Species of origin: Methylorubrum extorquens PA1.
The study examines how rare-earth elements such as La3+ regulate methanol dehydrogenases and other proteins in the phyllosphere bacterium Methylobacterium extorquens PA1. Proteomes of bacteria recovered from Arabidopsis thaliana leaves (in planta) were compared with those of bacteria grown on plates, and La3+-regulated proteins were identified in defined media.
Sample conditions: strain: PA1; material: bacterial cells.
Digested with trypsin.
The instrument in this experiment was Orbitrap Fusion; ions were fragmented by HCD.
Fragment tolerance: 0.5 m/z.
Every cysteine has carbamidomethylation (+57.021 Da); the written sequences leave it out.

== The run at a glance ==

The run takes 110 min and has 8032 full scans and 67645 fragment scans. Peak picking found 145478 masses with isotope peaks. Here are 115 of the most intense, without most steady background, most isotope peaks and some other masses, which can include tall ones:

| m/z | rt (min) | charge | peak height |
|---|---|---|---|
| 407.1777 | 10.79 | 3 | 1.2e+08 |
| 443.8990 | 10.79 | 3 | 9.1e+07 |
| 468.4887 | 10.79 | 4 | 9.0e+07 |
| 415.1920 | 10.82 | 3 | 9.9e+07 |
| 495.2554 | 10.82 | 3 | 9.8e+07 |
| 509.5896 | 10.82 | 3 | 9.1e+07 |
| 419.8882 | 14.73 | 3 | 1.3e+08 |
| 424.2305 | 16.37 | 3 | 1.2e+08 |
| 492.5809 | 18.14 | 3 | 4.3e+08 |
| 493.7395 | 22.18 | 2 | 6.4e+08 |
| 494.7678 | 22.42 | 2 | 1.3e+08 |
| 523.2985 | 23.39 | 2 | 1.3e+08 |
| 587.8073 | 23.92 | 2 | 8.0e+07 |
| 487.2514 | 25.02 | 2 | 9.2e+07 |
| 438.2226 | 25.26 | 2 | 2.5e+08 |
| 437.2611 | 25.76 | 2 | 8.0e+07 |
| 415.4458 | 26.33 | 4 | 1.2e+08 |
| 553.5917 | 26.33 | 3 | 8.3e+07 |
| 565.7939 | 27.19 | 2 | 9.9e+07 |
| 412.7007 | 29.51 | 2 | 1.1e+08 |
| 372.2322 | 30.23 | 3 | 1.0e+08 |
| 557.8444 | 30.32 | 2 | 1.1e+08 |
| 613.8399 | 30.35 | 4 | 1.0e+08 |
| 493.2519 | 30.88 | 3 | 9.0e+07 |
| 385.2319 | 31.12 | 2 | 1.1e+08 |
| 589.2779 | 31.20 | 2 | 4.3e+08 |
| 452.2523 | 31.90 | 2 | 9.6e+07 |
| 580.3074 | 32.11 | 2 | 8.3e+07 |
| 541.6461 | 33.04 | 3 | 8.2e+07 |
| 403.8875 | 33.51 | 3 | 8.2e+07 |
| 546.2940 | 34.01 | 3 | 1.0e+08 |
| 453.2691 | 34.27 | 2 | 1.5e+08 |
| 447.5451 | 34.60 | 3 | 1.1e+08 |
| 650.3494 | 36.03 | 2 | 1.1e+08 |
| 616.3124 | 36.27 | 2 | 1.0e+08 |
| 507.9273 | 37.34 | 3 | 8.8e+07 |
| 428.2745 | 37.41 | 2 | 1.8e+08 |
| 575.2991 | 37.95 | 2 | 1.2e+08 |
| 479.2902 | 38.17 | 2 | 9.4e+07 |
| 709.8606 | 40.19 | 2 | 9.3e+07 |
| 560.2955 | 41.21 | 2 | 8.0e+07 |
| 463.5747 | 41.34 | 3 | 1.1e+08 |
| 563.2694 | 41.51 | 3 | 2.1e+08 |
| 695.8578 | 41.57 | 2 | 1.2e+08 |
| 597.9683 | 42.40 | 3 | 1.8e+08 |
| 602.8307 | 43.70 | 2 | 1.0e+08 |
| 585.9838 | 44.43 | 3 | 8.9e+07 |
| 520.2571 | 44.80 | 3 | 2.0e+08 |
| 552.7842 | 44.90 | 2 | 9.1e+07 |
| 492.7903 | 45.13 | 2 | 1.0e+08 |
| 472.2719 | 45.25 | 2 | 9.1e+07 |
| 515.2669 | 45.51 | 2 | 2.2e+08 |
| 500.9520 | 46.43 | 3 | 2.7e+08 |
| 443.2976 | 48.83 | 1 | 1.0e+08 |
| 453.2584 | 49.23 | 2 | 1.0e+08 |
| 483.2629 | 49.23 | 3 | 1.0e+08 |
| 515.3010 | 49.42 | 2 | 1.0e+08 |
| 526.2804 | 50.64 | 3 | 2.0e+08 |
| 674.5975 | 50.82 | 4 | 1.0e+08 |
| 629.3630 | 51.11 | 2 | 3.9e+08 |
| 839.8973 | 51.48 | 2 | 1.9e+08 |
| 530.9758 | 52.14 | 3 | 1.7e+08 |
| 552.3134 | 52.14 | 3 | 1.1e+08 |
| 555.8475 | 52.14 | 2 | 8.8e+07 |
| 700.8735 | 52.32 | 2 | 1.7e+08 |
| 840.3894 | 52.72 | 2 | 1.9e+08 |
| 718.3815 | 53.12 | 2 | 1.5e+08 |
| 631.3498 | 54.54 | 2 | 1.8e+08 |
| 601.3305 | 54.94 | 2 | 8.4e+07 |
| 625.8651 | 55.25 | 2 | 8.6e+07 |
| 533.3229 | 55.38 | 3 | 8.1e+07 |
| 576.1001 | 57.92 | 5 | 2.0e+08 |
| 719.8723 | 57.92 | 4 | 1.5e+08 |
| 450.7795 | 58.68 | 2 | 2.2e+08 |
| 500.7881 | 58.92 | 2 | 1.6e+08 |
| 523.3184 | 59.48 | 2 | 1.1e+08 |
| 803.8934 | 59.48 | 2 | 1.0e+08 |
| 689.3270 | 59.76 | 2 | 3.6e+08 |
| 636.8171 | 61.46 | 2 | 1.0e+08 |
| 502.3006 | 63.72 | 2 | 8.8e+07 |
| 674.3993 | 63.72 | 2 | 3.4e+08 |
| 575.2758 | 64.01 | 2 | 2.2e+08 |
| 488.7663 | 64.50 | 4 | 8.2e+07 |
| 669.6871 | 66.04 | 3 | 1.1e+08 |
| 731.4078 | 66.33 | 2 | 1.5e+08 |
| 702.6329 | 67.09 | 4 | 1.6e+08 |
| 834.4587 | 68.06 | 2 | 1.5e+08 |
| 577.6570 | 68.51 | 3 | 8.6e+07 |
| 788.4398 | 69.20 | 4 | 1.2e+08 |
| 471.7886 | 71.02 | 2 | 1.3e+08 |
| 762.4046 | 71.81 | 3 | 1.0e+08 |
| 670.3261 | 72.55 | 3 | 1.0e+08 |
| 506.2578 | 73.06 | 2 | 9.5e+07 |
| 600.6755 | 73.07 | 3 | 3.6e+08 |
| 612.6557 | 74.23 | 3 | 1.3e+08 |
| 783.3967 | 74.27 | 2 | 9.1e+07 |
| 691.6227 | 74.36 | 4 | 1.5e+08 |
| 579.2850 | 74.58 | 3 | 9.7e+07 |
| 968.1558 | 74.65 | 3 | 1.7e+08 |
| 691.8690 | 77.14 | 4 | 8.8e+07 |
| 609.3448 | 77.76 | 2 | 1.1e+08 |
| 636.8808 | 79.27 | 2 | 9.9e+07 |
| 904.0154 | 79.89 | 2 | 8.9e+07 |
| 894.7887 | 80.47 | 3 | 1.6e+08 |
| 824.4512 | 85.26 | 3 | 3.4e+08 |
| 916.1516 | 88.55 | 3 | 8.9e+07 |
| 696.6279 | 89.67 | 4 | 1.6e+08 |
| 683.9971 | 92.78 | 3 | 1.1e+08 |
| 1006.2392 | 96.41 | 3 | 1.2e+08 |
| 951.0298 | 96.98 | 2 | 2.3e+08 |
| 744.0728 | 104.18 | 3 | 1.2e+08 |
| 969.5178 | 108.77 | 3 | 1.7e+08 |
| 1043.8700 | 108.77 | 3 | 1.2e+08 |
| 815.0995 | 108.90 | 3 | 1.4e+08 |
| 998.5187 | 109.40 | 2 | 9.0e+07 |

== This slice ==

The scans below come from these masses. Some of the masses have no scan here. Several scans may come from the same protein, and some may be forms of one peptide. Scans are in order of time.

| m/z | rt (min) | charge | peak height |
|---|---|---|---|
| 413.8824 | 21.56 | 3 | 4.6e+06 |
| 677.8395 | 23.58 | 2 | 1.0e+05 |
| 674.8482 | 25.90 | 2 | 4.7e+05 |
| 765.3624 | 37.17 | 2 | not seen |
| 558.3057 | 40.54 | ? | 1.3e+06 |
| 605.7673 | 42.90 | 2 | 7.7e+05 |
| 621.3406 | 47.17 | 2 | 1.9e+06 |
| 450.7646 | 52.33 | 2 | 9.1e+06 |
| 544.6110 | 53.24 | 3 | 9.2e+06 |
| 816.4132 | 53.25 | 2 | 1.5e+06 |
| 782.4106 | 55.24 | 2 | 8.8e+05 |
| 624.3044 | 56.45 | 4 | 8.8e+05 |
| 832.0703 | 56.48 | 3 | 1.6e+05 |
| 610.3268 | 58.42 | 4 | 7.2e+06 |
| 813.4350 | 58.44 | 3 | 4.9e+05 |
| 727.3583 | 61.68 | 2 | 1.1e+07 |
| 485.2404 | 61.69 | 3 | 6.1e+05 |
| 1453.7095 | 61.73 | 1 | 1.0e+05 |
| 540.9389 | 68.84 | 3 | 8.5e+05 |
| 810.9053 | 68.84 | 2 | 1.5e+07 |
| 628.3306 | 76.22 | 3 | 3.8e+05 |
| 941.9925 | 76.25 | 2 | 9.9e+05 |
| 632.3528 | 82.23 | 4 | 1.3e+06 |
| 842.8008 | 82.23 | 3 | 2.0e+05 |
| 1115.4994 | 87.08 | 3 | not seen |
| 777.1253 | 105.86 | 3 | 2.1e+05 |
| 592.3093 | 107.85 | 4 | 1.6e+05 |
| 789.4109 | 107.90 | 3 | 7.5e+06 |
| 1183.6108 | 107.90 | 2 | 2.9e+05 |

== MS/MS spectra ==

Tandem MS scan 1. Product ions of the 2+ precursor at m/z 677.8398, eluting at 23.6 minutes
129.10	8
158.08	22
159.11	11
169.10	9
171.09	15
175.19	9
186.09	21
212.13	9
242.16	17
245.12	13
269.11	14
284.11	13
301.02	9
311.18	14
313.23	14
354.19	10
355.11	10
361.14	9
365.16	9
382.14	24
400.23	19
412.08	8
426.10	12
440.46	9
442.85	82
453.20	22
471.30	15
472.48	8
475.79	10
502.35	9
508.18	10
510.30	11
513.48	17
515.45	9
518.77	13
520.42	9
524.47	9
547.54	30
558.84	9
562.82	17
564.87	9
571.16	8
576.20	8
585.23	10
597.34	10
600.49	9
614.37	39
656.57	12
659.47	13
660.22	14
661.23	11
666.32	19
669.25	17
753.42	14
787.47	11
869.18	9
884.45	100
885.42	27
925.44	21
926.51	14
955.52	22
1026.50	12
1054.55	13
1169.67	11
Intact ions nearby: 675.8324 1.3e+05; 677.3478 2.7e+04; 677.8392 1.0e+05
Proposed peptide: GLASAAPPQNEGSR (high)
Source protein: LLM class flavin-dependent oxidoreductase (KEC54_06665, A0AAX3WL32, Methylorubrum extorquens)
Fragment ions:
* 158.08 = y1-17
* 171.09 = b2
* 175.19 = y1
* 242.16 = b3
* 245.12 = y2-17
* 311.18 = b4-18
* 382.14 = b5-18
* 400.23 = b5
* 442.85 = y8(2+)
* 453.20 = b6-18
* 471.30 = b6
* 787.47 = y7
* 884.45 = y8
* 885.42 = y8 iso1
* 955.52 = y9
* 1026.50 = y10

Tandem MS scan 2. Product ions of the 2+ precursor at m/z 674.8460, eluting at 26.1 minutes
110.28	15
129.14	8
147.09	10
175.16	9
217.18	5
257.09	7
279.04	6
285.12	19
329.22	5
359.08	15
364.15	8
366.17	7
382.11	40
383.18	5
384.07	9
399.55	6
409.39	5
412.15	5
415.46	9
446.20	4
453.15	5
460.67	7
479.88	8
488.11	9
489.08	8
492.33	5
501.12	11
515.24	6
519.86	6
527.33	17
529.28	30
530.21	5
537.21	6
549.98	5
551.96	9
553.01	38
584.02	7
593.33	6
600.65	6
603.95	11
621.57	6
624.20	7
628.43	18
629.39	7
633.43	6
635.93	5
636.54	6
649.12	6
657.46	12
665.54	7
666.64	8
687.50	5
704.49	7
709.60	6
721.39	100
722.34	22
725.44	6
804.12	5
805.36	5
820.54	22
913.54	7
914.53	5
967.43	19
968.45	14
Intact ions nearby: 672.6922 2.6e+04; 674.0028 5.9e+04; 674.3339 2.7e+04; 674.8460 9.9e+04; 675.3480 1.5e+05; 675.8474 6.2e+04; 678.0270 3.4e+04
Proposed peptide: MIHFVPPHNEK (high)
Source protein: CoA ester lyase (BK022_25435, A0A1S1NV59, Methylorubrum extorquens)
Fragment ions:
* 110.28 = Imm-H
* 129.14 = y1-18
* 147.09 = y1
* 217.18 = a2
* 364.15 = b3-18
* 382.11 = b3
* 383.18 = b3 iso1
* 501.12 = a4
* 527.33 = y4
* 529.28 = b4
* 530.21 = b4 iso1
* 553.01 = y9(2+)
* 624.20 = y5
* 628.43 = b5
* 629.39 = b5 iso1
* 721.39 = y6
* 722.34 = y6 iso1
* 725.44 = b6
* 820.54 = y7
* 967.43 = y8
* 968.45 = y8 iso1

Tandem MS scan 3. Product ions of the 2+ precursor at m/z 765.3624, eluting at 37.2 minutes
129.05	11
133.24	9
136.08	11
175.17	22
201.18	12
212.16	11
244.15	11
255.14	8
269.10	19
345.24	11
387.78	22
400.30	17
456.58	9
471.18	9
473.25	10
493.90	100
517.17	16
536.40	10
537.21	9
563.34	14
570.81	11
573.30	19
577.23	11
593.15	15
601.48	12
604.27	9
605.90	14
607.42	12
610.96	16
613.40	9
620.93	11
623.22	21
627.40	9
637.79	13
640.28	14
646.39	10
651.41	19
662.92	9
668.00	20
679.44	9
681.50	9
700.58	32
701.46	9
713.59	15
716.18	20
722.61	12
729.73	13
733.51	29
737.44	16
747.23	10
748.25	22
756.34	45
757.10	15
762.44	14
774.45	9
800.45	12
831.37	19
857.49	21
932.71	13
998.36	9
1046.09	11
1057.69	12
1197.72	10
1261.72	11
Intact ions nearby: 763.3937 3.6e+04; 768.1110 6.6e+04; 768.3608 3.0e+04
Proposed peptide: MHGM[Oxidation]SLGPADLAASR (high)
Source protein: CoA ester lyase (BK022_25435, A0A1S1NV59, Methylorubrum extorquens)
Fragment ions:
* 175.17 = y1
* 244.15 = y2-18
* 269.10 = b2
* 473.25 = b4
* 517.17 = y5
* 756.34 = prec-18(2+)
* 800.45 = y8
* 857.49 = y9
* 1057.69 = y11
* 1197.72 = b12
* 1261.72 = y13

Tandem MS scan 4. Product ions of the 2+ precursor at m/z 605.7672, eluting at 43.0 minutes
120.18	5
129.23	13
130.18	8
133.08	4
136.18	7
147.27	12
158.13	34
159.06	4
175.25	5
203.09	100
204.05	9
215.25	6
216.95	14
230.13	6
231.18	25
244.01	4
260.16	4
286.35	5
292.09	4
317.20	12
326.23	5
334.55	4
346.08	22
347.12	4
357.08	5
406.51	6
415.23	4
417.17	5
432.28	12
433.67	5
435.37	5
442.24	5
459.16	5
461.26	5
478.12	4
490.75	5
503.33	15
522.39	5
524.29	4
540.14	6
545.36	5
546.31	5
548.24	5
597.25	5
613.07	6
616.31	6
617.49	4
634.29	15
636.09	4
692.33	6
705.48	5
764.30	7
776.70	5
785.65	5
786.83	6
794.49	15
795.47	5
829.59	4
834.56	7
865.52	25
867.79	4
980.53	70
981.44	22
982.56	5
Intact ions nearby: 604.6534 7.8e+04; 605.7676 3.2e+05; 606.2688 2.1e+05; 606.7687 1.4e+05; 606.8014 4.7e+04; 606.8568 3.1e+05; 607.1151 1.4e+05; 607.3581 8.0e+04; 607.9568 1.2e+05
Proposed peptide: MVDACMAN[Deamidated]GIK (high)
Source protein: CoA ester lyase (BK022_25435, A0A1S1NV59, Methylorubrum extorquens)
Fragment ions:
* 129.23 = y1-18
* 147.27 = y1
* 203.09 = a2
* 231.18 = b2
* 260.16 = y2
* 317.20 = y3
* 346.08 = b3
* 415.23 = y4-17
* 417.17 = b4
* 432.28 = y4
* 503.33 = y5
* 634.29 = y6
* 794.49 = y7
* 795.47 = y7 iso1
* 865.52 = y8
* 980.53 = y9
* 981.44 = y9 iso1

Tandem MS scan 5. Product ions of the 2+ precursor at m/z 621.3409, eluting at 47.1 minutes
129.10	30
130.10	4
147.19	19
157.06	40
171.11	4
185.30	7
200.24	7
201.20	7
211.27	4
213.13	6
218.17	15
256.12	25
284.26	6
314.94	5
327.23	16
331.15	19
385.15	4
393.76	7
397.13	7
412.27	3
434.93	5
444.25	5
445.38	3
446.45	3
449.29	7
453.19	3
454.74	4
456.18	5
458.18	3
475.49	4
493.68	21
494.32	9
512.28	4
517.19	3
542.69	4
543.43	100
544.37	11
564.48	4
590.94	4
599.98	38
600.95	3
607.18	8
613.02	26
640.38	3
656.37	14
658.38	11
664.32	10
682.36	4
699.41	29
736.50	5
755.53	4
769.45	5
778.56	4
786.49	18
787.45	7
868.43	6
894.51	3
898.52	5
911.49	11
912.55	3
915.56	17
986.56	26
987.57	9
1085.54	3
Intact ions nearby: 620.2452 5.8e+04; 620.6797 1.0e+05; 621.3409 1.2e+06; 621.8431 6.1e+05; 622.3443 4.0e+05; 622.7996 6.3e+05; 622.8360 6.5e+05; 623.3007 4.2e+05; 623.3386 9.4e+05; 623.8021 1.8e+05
Proposed peptide: [Carbamyl]-LVAEKDPDLAK (fairly high)
Source protein: CoA ester lyase (BK022_25435, A0A1S1NV59, Methylorubrum extorquens)
Fragment ions:
* 129.10 = a1 or y1-18
* 147.19 = y1
* 157.06 = b1
* 200.24 = y2-18
* 218.17 = y2
* 256.12 = b2
* 327.23 = b3
* 331.15 = y3
* 393.76 = y7(2+)
* 446.45 = y4
* 493.68 = y9(2+)
* 543.43 = y5
* 544.37 = y5 iso1
* 640.38 = y6-18
* 658.38 = y6
* 682.36 = b6-17
* 699.41 = b6
* 769.45 = y7-17
* 778.56 = b7-18
* 786.49 = y7
* 787.45 = y7 iso1
* 894.51 = b8-17
* 898.52 = y8-17
* 911.49 = b8
* 912.55 = b8 iso1
* 915.56 = y8
* 986.56 = y9
* 987.57 = y9 iso1
* 1085.54 = y10

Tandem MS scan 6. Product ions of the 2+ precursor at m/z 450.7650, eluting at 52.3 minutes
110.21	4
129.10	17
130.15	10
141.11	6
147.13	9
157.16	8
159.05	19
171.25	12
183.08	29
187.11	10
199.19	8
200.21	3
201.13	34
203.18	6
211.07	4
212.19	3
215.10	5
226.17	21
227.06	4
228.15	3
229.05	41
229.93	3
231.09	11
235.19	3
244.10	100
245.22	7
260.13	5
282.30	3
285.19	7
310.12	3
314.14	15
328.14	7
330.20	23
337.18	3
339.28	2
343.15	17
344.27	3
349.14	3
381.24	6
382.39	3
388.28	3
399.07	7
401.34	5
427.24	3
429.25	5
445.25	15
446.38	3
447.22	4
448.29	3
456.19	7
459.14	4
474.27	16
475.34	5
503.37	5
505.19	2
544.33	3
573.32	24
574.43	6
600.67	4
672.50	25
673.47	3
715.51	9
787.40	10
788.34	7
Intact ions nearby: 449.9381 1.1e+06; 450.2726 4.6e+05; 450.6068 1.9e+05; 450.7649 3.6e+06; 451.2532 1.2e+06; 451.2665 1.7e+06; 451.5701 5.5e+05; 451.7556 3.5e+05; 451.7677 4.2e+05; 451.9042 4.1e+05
Proposed peptide: LDVVMVPK (high)
Source protein: CoA ester lyase (BK022_25435, A0A1S1NV59, Methylorubrum extorquens)
Fragment ions:
* 129.10 = y1-18
* 147.13 = y1
* 201.13 = a2
* 211.07 = b2-18
* 226.17 = y2-18
* 229.05 = b2
* 244.10 = y2
* 310.12 = b3-18
* 328.14 = b3
* 343.15 = y3
* 427.24 = b4
* 456.19 = y4-18
* 474.27 = y4
* 475.34 = y4 iso1
* 573.32 = y5
* 574.43 = y5 iso1
* 672.50 = y6
* 673.47 = y6 iso1
* 787.40 = y7
* 788.34 = y7 iso1

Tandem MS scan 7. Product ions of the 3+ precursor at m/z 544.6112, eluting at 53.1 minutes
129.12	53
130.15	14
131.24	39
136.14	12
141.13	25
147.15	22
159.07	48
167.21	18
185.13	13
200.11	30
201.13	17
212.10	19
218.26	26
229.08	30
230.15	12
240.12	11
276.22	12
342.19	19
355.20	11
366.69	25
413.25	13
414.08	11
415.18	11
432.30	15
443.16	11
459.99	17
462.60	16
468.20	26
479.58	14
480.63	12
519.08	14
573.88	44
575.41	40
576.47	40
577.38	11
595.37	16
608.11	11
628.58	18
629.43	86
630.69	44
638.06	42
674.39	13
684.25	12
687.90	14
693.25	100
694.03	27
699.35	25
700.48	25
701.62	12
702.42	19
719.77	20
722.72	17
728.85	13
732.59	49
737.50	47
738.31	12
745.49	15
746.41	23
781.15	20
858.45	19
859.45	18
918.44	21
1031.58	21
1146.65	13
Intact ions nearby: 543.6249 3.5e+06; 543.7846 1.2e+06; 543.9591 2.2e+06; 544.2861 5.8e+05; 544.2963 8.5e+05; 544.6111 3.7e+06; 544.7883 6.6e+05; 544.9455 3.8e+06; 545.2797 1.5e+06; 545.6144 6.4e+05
Proposed peptide: ASAQQDLWHYTIAK (high)
Source protein: CoA ester lyase (BK022_25435, A0A1S1NV59, Methylorubrum extorquens)
Fragment ions:
* 129.12 = y1-18
* 131.24 = a2
* 136.14 = Imm-Y
* 141.13 = b2-18
* 147.15 = y1
* 200.11 = y2-18
* 212.10 = b3-18
* 218.26 = y2
* 366.69 = y6(2+)
* 432.30 = y4
* 459.99 = y7(2+)
* 468.20 = b5-18
* 573.88 = y9(2+)
* 595.37 = y5
* 638.06 = y10(2+)
* 732.59 = y6
* 737.50 = y12(2+)
* 781.15 = y13(2+)
* 918.44 = y7
* 1031.58 = y8
* 1146.65 = y9

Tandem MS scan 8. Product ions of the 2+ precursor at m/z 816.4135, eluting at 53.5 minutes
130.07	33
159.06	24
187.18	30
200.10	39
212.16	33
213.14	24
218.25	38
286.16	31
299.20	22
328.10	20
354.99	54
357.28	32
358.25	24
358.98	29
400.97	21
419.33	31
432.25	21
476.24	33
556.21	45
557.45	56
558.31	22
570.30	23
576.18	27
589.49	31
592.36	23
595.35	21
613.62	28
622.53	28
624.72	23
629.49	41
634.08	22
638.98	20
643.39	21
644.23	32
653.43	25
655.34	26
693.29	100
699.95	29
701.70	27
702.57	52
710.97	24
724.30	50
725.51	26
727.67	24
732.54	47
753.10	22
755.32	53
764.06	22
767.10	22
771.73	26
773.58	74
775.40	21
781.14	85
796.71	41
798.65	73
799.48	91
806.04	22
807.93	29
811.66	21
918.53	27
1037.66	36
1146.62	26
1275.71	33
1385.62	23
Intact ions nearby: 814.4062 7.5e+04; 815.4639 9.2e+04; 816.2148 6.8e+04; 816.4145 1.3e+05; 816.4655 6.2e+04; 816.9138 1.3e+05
Same neutral mass as scan 7, at another charge and at about the same time. Recurring here: that scan's y2, y4, y5, y6, y7, y9 and y13(2+).
Proposed peptide: ASAQQDLWHYTIAK (high)
Source protein: CoA ester lyase (BK022_25435, A0A1S1NV59, Methylorubrum extorquens)
Fragment ions:
* 200.10 = y2-18
* 212.16 = b3-18
* 218.25 = y2
* 432.25 = y4
* 595.35 = y5
* 732.54 = y6
* 781.14 = y13(2+)
* 918.53 = y7
* 1037.66 = b9
* 1146.62 = y9

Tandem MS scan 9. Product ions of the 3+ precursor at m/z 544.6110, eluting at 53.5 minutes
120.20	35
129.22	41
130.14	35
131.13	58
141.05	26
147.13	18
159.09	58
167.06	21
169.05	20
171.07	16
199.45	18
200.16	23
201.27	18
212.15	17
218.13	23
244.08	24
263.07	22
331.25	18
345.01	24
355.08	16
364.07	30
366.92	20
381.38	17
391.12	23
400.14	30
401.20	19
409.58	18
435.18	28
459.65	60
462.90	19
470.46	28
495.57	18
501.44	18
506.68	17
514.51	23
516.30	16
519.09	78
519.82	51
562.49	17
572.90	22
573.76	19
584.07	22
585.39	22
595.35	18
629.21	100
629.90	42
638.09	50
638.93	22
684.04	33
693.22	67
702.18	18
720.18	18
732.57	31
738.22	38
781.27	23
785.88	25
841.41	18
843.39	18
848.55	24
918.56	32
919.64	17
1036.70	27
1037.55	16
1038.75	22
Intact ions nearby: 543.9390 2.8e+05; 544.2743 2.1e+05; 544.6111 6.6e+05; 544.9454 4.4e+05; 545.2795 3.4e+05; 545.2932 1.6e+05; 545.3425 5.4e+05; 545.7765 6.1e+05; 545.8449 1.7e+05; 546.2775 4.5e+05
Same precursor as scan 7 and at about the same time. Shared peaks include scan 7's y2, y5, y6, y6(2+), y7, y7(2+), y10(2+) and y13(2+).
Proposed peptide: ASAQQDLWHYTIAK (high)
Source protein: CoA ester lyase (BK022_25435, A0A1S1NV59, Methylorubrum extorquens)
Fragment ions:
* 129.22 = y1-18
* 131.13 = a2
* 141.05 = b2-18
* 147.13 = y1
* 200.16 = y2-18
* 212.15 = b3-18
* 218.13 = y2
* 331.25 = y3
* 366.92 = y6(2+)
* 459.65 = y7(2+)
* 516.30 = y8(2+)
* 519.09 = b9(2+)
* 595.35 = y5
* 638.09 = y10(2+)
* 702.18 = y11(2+)
* 732.57 = y6
* 781.27 = y13(2+)
* 918.56 = y7
* 919.64 = y7 iso1

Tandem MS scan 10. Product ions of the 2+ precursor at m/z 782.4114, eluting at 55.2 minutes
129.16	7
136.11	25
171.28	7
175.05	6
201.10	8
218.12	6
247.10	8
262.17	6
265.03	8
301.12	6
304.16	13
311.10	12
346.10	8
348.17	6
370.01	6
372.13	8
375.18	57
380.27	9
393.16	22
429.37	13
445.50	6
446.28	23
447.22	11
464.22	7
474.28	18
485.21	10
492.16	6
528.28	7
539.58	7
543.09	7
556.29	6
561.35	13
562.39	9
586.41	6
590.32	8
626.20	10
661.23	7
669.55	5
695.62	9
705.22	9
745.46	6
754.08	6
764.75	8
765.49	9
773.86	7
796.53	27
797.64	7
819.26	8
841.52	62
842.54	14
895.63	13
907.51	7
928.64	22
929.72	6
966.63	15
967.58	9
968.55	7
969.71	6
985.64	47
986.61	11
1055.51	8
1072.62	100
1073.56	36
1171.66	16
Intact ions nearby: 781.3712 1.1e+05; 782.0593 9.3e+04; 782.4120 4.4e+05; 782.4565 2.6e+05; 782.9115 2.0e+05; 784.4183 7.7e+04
Proposed peptide: AGYTVSGSPANLALSR (high)
Source protein: UPF0229 protein TK0001_3869 (TK0001_3869, A0A2N9ASX9, Methylorubrum extorquens)
Fragment ions:
* 129.16 = b2
* 136.11 = Imm-Y
* 175.05 = y1
* 262.17 = y2
* 375.18 = y3 or b4-18
* 393.16 = b4
* 429.37 = y4-17
* 446.28 = y4
* 464.22 = a5
* 474.28 = b5-18
* 492.16 = b5
* 561.35 = b6-18
* 586.41 = y12(2+)
* 841.52 = y8
* 842.54 = y8 iso1
* 928.64 = y9
* 929.72 = y9 iso1
* 985.64 = y10
* 986.61 = y10 iso1
* 1055.51 = y11-17
* 1072.62 = y11
* 1073.56 = y11 iso1
* 1171.66 = y12

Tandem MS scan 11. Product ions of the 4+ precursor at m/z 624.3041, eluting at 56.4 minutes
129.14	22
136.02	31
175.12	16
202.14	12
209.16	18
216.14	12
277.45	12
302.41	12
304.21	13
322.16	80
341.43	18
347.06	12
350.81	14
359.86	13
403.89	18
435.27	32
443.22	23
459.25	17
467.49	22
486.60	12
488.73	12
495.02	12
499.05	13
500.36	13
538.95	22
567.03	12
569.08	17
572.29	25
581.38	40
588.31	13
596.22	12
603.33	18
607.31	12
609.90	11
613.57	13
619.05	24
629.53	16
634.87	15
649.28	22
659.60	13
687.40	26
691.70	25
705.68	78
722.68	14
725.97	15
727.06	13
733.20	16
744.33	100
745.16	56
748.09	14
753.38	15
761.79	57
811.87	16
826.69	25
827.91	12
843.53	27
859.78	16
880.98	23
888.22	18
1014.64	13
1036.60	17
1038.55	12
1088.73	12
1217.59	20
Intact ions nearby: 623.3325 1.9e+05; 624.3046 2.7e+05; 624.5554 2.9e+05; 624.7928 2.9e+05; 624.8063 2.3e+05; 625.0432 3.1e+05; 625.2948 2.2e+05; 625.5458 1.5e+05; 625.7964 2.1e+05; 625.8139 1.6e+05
Proposed peptide: AHILPACQHFAYLEVGDENGPR (high)
Source protein: UPF0229 protein TK0001_3869 (TK0001_3869, A0A2N9ASX9, Methylorubrum extorquens)
Fragment ions:
* 136.02 = Imm-Y
* 175.12 = y1
* 209.16 = b2
* 302.41 = b6(2+)
* 304.21 = b3-18
* 322.16 = b3
* 435.27 = b4
* 443.22 = y4
* 572.29 = y5
* 588.31 = b10(2+)
* 603.33 = b6
* 687.40 = y6
* 705.68 = b12(2+)
* 744.33 = y7
* 745.16 = y7 iso1
* 761.79 = b13(2+)
* 826.69 = b14(2+)
* 843.53 = y8

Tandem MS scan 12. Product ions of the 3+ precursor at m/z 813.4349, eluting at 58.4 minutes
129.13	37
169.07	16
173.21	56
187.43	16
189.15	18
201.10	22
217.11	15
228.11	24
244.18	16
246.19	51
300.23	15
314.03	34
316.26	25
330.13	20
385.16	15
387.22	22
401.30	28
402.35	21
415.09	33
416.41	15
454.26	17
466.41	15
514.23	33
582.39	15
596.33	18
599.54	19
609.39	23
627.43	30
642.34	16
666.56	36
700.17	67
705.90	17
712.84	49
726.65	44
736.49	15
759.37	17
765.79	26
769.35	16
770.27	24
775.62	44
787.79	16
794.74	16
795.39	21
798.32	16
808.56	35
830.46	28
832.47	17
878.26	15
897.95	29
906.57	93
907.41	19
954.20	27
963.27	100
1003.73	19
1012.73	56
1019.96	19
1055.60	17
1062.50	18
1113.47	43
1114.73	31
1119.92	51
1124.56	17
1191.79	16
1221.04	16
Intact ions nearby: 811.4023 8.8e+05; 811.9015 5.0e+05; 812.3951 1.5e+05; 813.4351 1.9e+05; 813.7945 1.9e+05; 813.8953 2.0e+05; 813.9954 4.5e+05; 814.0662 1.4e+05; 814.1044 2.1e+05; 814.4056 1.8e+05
Proposed peptide: TVDVVLGNLEDAVPADQKEAARK (high)
Source protein: CoA ester lyase (BK022_25435, A0A1S1NV59, Methylorubrum extorquens)
Fragment ions:
* 129.13 = y1-18
* 173.21 = a2
* 201.10 = b2
* 316.26 = b3
* 387.22 = a4
* 415.09 = b4
* 514.23 = b5
* 609.39 = b6-18
* 627.43 = b6
* 642.34 = y12(2+) or y18(3+)
* 700.17 = y13(2+)
* 798.32 = b8
* 830.46 = y7
* 878.26 = y16(2+)
* 906.57 = y17(2+)
* 963.27 = y18(2+)
* 1012.73 = y19(2+)
* 1062.50 = y20(2+)
* 1113.47 = y10
* 1119.92 = y21(2+)

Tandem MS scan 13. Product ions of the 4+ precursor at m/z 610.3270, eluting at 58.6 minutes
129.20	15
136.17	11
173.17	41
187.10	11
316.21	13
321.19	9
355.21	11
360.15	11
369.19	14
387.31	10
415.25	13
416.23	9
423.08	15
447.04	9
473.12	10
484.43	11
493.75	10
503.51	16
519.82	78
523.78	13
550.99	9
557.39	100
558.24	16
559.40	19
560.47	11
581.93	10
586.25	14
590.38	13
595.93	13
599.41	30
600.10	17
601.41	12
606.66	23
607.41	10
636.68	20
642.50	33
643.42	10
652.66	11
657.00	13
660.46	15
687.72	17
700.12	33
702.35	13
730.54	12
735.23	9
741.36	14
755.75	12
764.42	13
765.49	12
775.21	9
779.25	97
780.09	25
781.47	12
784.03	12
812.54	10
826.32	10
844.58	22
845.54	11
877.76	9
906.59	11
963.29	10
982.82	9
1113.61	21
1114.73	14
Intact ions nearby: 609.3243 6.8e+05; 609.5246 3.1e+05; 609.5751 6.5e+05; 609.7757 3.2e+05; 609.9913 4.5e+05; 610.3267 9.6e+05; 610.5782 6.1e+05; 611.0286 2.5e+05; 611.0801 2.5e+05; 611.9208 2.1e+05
The same neutral mass as scan 12, at another charge and at about the same time. Shared peaks include scan 12's b3, b4, y10, y13(2+), y17(2+) and y18(2+).
Proposed peptide: TVDVVLGNLEDAVPADQKEAARK (high)
Source protein: CoA ester lyase (BK022_25435, A0A1S1NV59, Methylorubrum extorquens)
Fragment ions:
* 129.20 = y1-18
* 173.17 = a2
* 316.21 = b3
* 415.25 = b4
* 557.39 = y10(2+) or y5-17
* 642.50 = y12(2+) or y18(3+)
* 700.12 = y13(2+)
* 702.35 = y6
* 764.42 = y14(2+)
* 781.47 = b8-17
* 906.59 = y17(2+)
* 963.29 = y18(2+)
* 1113.61 = y10
* 1114.73 = y10 iso1

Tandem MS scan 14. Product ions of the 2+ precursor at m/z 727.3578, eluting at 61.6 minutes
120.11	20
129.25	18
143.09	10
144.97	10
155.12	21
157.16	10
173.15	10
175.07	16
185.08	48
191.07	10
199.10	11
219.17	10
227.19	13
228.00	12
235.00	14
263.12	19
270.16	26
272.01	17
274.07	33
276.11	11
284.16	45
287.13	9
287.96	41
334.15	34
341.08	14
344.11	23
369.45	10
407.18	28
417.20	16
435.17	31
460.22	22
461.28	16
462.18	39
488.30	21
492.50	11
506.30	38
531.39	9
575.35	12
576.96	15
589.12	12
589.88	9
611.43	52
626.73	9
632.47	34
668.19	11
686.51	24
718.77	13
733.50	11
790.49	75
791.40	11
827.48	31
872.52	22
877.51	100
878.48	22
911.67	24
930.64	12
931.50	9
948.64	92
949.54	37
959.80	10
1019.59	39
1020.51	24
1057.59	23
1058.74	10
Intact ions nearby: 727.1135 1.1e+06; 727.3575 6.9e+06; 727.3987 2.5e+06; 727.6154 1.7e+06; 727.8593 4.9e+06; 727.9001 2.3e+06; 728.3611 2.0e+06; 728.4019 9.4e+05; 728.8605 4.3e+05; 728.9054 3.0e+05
Proposed peptide: ATDFAASGTGLWTR (high)
Source protein: CoA ester lyase (BK022_25435, A0A1S1NV59, Methylorubrum extorquens)
Fragment ions:
* 120.11 = Imm-F
* 155.12 = b2-18
* 157.16 = y1-18
* 173.15 = b2
* 175.07 = y1
* 270.16 = b3-18
* 276.11 = y2
* 287.96 = b3
* 407.18 = a4
* 417.20 = b4-18
* 435.17 = b4
* 462.18 = y3
* 488.30 = b5-18
* 506.30 = b5
* 575.35 = y4
* 632.47 = y5
* 733.50 = y6
* 790.49 = y7
* 791.40 = y7 iso1
* 877.51 = y8
* 878.48 = y8 iso1
* 948.64 = y9
* 949.54 = y9 iso1
* 1019.59 = y10
* 1020.51 = y10 iso1

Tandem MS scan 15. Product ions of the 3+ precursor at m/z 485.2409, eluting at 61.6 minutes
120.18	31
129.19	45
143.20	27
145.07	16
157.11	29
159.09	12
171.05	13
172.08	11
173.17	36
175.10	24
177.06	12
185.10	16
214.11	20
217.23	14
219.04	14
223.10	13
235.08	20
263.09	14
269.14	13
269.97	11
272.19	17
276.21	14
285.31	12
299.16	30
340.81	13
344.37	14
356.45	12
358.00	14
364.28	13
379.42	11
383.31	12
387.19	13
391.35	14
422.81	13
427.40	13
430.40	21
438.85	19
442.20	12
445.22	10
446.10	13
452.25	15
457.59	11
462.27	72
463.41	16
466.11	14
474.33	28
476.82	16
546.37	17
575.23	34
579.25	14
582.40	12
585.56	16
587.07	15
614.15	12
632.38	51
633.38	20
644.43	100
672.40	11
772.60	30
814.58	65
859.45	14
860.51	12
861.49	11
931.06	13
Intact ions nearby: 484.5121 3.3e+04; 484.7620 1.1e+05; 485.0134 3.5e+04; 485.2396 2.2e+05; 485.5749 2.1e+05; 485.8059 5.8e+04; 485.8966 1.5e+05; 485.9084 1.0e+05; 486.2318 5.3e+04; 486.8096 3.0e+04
Same neutral mass as scan 14, in a different charge state and at about the same time. The peaks in common include scan 14's b2, y1, y2, y3, y4 and y5.
Proposed peptide: ATDFAASGTGLWTR (high)
Source protein: CoA ester lyase (BK022_25435, A0A1S1NV59, Methylorubrum extorquens)
Fragment ions:
* 120.18 = Imm-F
* 145.07 = a2
* 157.11 = y1-18
* 159.09 = Imm-W
* 173.17 = b2
* 175.10 = y1
* 276.21 = y2
* 445.22 = y3-17
* 462.27 = y3
* 463.41 = y3 iso1
* 575.23 = y4
* 632.38 = y5
* 633.38 = y5 iso1

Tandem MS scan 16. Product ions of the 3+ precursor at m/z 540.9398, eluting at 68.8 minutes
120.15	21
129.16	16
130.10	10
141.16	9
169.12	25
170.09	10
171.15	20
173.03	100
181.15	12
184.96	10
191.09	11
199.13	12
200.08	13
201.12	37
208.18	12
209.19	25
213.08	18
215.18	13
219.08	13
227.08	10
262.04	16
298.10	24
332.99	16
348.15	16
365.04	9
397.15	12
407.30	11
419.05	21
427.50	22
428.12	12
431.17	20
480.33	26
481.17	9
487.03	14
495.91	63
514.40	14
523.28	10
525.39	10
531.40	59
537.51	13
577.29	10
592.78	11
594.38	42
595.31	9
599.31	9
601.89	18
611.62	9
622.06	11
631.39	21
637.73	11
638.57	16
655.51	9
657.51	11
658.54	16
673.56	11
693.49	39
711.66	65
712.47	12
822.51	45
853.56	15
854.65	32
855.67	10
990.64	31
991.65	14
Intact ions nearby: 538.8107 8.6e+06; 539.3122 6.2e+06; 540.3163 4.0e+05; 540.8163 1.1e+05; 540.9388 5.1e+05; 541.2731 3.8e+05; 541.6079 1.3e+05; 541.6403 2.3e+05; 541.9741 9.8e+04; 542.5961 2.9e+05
Proposed peptide: TVFAPDPAEVNFASR (high)
Source protein: CoA ester lyase (BK022_25435, A0A1S1NV59, Methylorubrum extorquens)
Fragment ions:
* 120.15 = Imm-F
* 201.12 = b2
* 365.04 = b7(2+)
* 480.33 = y4
* 481.17 = y4 iso1
* 495.91 = y9(2+)
* 514.40 = b10(2+)
* 594.38 = y5
* 595.31 = y5 iso1
* 601.89 = y11(2+)
* 631.39 = b6
* 637.73 = y12(2+)
* 693.49 = y6
* 822.51 = y7
* 990.64 = y9
* 991.65 = y9 iso1

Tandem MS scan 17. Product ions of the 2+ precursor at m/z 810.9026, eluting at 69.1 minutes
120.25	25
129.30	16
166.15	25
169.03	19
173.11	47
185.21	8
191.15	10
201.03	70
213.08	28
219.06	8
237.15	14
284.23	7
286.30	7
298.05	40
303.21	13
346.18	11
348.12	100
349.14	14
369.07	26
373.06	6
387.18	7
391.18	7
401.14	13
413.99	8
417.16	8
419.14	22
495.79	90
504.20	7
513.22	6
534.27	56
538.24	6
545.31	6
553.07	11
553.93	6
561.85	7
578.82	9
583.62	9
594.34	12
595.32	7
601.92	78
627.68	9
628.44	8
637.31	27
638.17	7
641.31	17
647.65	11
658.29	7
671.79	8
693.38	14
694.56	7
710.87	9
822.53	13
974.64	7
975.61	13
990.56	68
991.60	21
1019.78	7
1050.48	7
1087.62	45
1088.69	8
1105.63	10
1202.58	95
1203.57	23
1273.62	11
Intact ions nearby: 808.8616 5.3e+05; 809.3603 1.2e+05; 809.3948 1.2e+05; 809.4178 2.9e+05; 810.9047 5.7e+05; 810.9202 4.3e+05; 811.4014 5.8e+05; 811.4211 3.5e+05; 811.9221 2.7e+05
Same neutral mass as scan 16, in a different charge state and at about the same time. Recurring here: that scan's b2, y5, y6, y7, y9, y9(2+), y11(2+) and y12(2+).
Proposed peptide: TVFAPDPAEVNFASR (high)
Source protein: CoA ester lyase (BK022_25435, A0A1S1NV59, Methylorubrum extorquens)
Fragment ions:
* 120.25 = Imm-F
* 173.11 = a2
* 201.03 = b2
* 348.12 = b3
* 391.18 = a4
* 401.14 = b4-18
* 419.14 = b4
* 495.79 = y9(2+)
* 594.34 = y5
* 601.92 = y11(2+)
* 637.31 = y12(2+)
* 693.38 = y6
* 694.56 = y6 iso1
* 710.87 = y13(2+)
* 822.53 = y7
* 990.56 = y9
* 991.60 = y9 iso1
* 1105.63 = y10
* 1202.58 = y11
* 1203.57 = y11 iso1
* 1273.62 = y12

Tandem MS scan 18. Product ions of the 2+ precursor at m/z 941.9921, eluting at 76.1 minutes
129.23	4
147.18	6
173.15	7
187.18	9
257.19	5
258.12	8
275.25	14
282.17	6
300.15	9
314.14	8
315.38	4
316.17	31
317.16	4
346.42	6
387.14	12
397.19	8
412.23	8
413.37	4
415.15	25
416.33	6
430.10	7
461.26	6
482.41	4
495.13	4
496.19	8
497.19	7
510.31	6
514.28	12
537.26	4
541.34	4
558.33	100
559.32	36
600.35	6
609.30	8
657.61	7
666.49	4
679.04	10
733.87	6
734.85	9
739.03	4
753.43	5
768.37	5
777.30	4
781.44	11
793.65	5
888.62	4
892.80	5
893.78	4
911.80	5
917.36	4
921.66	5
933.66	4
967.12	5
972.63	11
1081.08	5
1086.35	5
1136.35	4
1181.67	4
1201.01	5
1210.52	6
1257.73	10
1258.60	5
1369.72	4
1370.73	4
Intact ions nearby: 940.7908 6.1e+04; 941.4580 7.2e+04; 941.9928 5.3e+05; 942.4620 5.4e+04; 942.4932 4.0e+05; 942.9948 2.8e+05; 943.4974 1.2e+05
Relative to scan 13, this peptide measures about 555.31 Da lighter. Shared peaks include scan 13's b3 and b4. Shifted by that mass: scan 13's y6 to 147.18 (y1 here), y10 to 558.33 (y5 here).
Proposed peptide: TVDVVLGNLEDAVPADQK (high)
Source protein: CoA ester lyase (BK022_25435, A0A1S1NV59, Methylorubrum extorquens)
Fragment ions:
* 129.23 = y1-18
* 147.18 = y1
* 173.15 = a2
* 257.19 = y2-18
* 258.12 = y2-17
* 275.25 = y2
* 316.17 = b3
* 387.14 = a4
* 397.19 = b4-18
* 415.15 = b4
* 416.33 = b4 iso1
* 461.26 = y4
* 496.19 = b5-18
* 514.28 = b5
* 541.34 = y5-17
* 558.33 = y5
* 559.32 = y5 iso1
* 600.35 = y11(2+)
* 609.30 = b6-18
* 666.49 = b7-18
* 734.85 = y14(2+)
* 781.44 = b8-17
* 972.63 = y9
* 1181.67 = y11-18
* 1369.72 = y13
* 1370.73 = y13 iso1

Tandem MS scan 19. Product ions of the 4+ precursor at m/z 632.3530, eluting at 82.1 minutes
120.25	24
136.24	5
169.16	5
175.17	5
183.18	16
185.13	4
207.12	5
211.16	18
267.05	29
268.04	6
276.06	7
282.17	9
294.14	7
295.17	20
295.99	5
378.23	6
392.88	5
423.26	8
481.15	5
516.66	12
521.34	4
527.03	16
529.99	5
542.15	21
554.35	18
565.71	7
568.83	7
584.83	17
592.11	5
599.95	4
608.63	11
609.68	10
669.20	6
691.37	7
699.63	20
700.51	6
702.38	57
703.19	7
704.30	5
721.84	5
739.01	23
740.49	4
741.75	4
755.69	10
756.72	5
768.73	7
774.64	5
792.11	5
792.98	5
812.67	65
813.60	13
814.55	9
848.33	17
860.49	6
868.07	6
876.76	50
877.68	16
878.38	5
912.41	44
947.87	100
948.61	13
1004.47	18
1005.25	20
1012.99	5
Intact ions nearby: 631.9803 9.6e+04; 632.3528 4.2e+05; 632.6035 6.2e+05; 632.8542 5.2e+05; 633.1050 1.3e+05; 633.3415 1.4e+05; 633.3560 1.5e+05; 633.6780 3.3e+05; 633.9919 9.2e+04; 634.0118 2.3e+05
Proposed peptide: FFQPLAAGAPEPFRELPIKLER (high)
Source protein: CoA ester lyase (BK022_25435, A0A1S1NV59, Methylorubrum extorquens)
Fragment ions:
* 175.17 = y1
* 267.05 = a2
* 295.17 = b2
* 378.23 = y6(2+)
* 423.26 = b3
* 542.15 = y13(3+)
* 584.83 = y15(3+)
* 608.63 = y16(3+)
* 699.63 = y11(2+)
* 702.38 = y19(3+)
* 755.69 = y6 or y12-17(2+)
* 812.67 = y13(2+)
* 848.33 = y14(2+)
* 876.76 = y15(2+)
* 912.41 = y16(2+)
* 947.87 = y17(2+)
* 1004.47 = y18(2+)

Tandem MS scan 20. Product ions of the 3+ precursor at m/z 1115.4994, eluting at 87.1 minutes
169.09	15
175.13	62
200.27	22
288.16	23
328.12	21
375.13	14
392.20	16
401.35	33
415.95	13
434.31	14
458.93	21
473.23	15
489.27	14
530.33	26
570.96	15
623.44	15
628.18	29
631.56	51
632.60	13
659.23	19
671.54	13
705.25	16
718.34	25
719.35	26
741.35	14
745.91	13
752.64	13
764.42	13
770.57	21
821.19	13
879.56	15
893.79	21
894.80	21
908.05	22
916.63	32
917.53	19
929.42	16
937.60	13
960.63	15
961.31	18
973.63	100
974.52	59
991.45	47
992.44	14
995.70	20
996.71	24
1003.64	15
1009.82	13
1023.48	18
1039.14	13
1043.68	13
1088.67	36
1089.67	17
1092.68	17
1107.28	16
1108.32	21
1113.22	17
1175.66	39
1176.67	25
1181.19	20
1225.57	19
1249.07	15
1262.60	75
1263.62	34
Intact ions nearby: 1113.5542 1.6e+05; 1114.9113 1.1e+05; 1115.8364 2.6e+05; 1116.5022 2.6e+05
Proposed peptide: YSPDDWNIYAAQASDGDNVSSDGPTSTELLR (high)
Source protein: UPF0229 protein TK0001_3869 (TK0001_3869, A0A2N9ASX9, Methylorubrum extorquens)
Fragment ions:
* 175.13 = y1
* 288.16 = y2
* 401.35 = y3
* 458.93 = y8(2+)
* 530.33 = y4
* 631.56 = y5
* 632.60 = y5 iso1
* 718.34 = y6
* 764.42 = b6
* 916.63 = y8
* 917.53 = y8 iso1
* 961.31 = y19(2+)
* 973.63 = y9
* 974.52 = y9 iso1
* 991.45 = b8
* 1088.67 = y10
* 1089.67 = y10 iso1
* 1175.66 = y11
* 1176.67 = y11 iso1
* 1225.57 = b10
* 1262.60 = y12

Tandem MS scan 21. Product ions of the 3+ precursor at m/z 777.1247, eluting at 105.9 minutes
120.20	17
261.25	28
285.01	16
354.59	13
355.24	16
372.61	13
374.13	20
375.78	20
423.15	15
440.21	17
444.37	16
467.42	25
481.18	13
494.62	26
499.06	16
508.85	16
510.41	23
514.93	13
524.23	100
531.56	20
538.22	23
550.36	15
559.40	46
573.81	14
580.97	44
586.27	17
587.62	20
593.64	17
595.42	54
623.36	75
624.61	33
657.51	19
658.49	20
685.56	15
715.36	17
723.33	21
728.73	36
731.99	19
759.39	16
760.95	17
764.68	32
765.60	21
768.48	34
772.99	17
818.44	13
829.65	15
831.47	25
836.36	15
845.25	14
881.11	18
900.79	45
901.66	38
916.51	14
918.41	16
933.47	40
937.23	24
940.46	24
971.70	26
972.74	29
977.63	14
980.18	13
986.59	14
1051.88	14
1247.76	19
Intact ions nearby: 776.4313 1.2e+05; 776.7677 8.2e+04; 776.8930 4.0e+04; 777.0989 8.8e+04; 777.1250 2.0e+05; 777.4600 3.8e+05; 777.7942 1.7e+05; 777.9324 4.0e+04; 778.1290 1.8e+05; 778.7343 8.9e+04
Proposed peptide: ATLHPLATAGLAAGLAATAALVLGGK (high)
Source protein: SDR family NAD(P)-dependent oxidoreductase (KEC54_00105, A0AAX3WFH8, Methylorubrum extorquens)
Fragment ions:
* 261.25 = y3
* 374.13 = y4
* 423.15 = b4
* 467.42 = b10(2+)
* 524.23 = b11(2+)
* 559.40 = b12(2+)
* 623.36 = b14(2+)
* 657.51 = y7
* 715.36 = b16(2+)
* 728.73 = y8
* 829.65 = y9
* 900.79 = y10
* 933.47 = b10
* 971.70 = y11

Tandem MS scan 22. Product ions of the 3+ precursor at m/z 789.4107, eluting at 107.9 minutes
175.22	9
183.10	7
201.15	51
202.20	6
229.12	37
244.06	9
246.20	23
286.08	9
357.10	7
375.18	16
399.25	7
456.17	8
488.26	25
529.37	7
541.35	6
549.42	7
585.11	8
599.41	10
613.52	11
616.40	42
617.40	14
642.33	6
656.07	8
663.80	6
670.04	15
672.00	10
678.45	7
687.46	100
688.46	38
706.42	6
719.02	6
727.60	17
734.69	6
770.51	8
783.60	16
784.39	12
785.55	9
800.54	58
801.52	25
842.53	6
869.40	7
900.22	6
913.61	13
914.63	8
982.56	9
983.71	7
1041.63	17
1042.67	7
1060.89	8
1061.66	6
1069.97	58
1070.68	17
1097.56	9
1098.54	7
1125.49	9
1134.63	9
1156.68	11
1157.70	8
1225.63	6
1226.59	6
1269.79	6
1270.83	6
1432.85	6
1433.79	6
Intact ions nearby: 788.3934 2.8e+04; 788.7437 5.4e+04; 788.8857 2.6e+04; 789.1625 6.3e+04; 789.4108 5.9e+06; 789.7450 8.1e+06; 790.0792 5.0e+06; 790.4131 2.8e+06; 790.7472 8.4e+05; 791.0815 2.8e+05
Proposed peptide: VEGPWDIHYIDQLLAQLEAR (high)
Source protein: CoA ester lyase (BK022_25435, A0A1S1NV59, Methylorubrum extorquens)
Fragment ions:
* 175.22 = y1
* 201.15 = a2
* 229.12 = b2
* 246.20 = y2
* 286.08 = b3
* 375.18 = y3
* 399.25 = b7(2+)
* 488.26 = y4
* 541.35 = a5
* 549.42 = b9(2+)
* 599.41 = y5-17
* 616.40 = y5
* 617.40 = y5 iso1
* 687.46 = y6
* 688.46 = y6 iso1
* 727.60 = b12(2+)
* 800.54 = y7
* 801.52 = y7 iso1
* 913.61 = y8
* 914.63 = y8 iso1
* 1041.63 = y9
* 1042.67 = y9 iso1
* 1060.89 = b18(2+) or y18-18(2+)
* 1069.97 = y18(2+)
* 1097.56 = b9
* 1098.54 = b9 iso1
* 1156.68 = y10
* 1157.70 = y10 iso1
* 1269.79 = y11
* 1432.85 = y12
* 1433.79 = y12 iso1

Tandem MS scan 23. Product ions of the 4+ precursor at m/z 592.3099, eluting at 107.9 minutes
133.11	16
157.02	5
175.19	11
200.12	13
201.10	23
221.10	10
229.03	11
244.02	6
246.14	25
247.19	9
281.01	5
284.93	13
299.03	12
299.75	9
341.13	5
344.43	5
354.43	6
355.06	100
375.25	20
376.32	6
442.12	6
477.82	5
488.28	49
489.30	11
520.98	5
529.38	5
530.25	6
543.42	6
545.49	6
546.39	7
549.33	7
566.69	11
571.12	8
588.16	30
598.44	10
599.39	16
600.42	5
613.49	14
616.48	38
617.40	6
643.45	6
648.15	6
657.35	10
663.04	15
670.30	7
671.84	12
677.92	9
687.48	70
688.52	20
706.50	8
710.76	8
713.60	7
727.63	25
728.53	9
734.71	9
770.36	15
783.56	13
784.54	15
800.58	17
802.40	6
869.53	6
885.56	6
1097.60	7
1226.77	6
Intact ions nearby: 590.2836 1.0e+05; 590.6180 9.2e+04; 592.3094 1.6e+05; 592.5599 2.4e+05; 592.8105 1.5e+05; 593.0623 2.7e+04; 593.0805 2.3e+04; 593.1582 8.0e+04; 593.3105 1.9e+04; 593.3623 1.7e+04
The same neutral mass as scan 22, in a different charge state and at about the same time. Recurring here: scan 22's b12(2+), y1, y2, y3, y4, y5, y6 and y7.
Proposed peptide: VEGPWDIHYIDQLLAQLEAR (high)
Source protein: CoA ester lyase (BK022_25435, A0A1S1NV59, Methylorubrum extorquens)
Fragment ions:
* 175.19 = y1
* 201.10 = a2
* 229.03 = b2
* 246.14 = y2
* 344.43 = y6(2+)
* 375.25 = y3
* 376.32 = y3 iso1
* 488.28 = y4
* 489.30 = y4 iso1
* 549.33 = b9(2+)
* 588.16 = prec-18(4+)
* 598.44 = y5-18
* 599.39 = y5-17
* 600.42 = y5-17 iso1
* 616.48 = y5
* 617.40 = y5 iso1
* 687.48 = y6
* 688.52 = y6 iso1
* 713.60 = y18(3+)
* 727.63 = b12(2+)
* 783.56 = y7-17
* 800.58 = y7
* 1097.60 = b9

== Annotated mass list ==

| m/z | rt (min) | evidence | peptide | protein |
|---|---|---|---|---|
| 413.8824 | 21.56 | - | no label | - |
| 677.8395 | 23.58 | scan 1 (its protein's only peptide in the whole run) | GLASAAPPQNEGSR | LLM class flavin-dependent oxidoreductase (A0AAX3WL32) (rests on one peptide) |
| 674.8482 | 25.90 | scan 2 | MIHFVPPHNEK | CoA ester lyase (A0A1S1NV59) |
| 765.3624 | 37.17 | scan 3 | MHGM[Oxidation]SLGPADLAASR | CoA ester lyase (A0A1S1NV59) |
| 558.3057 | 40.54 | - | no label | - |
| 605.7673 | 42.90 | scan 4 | MVDACMAN[Deamidated]GIK | CoA ester lyase (A0A1S1NV59) |
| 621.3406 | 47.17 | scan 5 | [Carbamyl]-LVAEKDPDLAK | CoA ester lyase (A0A1S1NV59) |
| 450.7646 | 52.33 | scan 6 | LDVVMVPK | CoA ester lyase (A0A1S1NV59) |
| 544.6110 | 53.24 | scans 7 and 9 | ASAQQDLWHYTIAK | CoA ester lyase (A0A1S1NV59) |
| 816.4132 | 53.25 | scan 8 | ASAQQDLWHYTIAK | CoA ester lyase (A0A1S1NV59) |
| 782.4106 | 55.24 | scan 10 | AGYTVSGSPANLALSR | UPF0229 protein TK0001_3869 (A0A2N9ASX9) |
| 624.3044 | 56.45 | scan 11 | AHILPACQHFAYLEVGDENGPR | UPF0229 protein TK0001_3869 (A0A2N9ASX9) |
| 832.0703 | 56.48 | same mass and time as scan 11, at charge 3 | AHILPACQHFAYLEVGDENGPR | UPF0229 protein TK0001_3869 (A0A2N9ASX9) |
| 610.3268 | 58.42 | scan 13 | TVDVVLGNLEDAVPADQKEAARK | CoA ester lyase (A0A1S1NV59) |
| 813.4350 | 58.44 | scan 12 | TVDVVLGNLEDAVPADQKEAARK | CoA ester lyase (A0A1S1NV59) |
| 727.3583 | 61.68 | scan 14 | ATDFAASGTGLWTR | CoA ester lyase (A0A1S1NV59) |
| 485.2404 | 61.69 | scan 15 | ATDFAASGTGLWTR | CoA ester lyase (A0A1S1NV59) |
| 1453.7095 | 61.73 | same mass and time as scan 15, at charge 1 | ATDFAASGTGLWTR | CoA ester lyase (A0A1S1NV59) |
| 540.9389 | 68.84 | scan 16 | TVFAPDPAEVNFASR | CoA ester lyase (A0A1S1NV59) |
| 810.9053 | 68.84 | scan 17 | TVFAPDPAEVNFASR | CoA ester lyase (A0A1S1NV59) |
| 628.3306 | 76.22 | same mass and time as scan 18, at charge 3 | TVDVVLGNLEDAVPADQK | CoA ester lyase (A0A1S1NV59) |
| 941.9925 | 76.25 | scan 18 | TVDVVLGNLEDAVPADQK | CoA ester lyase (A0A1S1NV59) |
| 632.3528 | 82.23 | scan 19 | FFQPLAAGAPEPFRELPIKLER | CoA ester lyase (A0A1S1NV59) |
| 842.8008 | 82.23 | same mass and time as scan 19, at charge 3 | FFQPLAAGAPEPFRELPIKLER | CoA ester lyase (A0A1S1NV59) |
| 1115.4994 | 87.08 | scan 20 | YSPDDWNIYAAQASDGDNVSSDGPTSTELLR | UPF0229 protein TK0001_3869 (A0A2N9ASX9) |
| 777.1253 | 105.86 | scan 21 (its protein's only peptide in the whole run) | ATLHPLATAGLAAGLAATAALVLGGK | SDR family NAD(P)-dependent oxidoreductase (A0AAX3WFH8) (rests on one peptide) |
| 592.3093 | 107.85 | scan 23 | VEGPWDIHYIDQLLAQLEAR | CoA ester lyase (A0A1S1NV59) |
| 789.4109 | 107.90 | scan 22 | VEGPWDIHYIDQLLAQLEAR | CoA ester lyase (A0A1S1NV59) |
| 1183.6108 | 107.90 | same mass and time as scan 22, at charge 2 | VEGPWDIHYIDQLLAQLEAR | CoA ester lyase (A0A1S1NV59) |

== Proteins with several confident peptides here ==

- Scans 2, 3, 4, 5, 6, 7, 8, 9, 12, 13, 14, 15, 16, 17, 18, 19, 22 and 23: 12 peptides of CoA ester lyase (BK022_25435, A0A1S1NV59, Methylorubrum extorquens). These scans cover residues 7-39, 50-72, 80-93, 117-144, 176-190, 217-241, 284-298 and 334-344 of its 349 residues.
- Scans 10, 11 and 20: 3 peptides of UPF0229 protein TK0001_3869 (TK0001_3869, A0A2N9ASX9, Methylorubrum extorquens). These scans cover residues 152-167 and 328-380 of its 434 residues.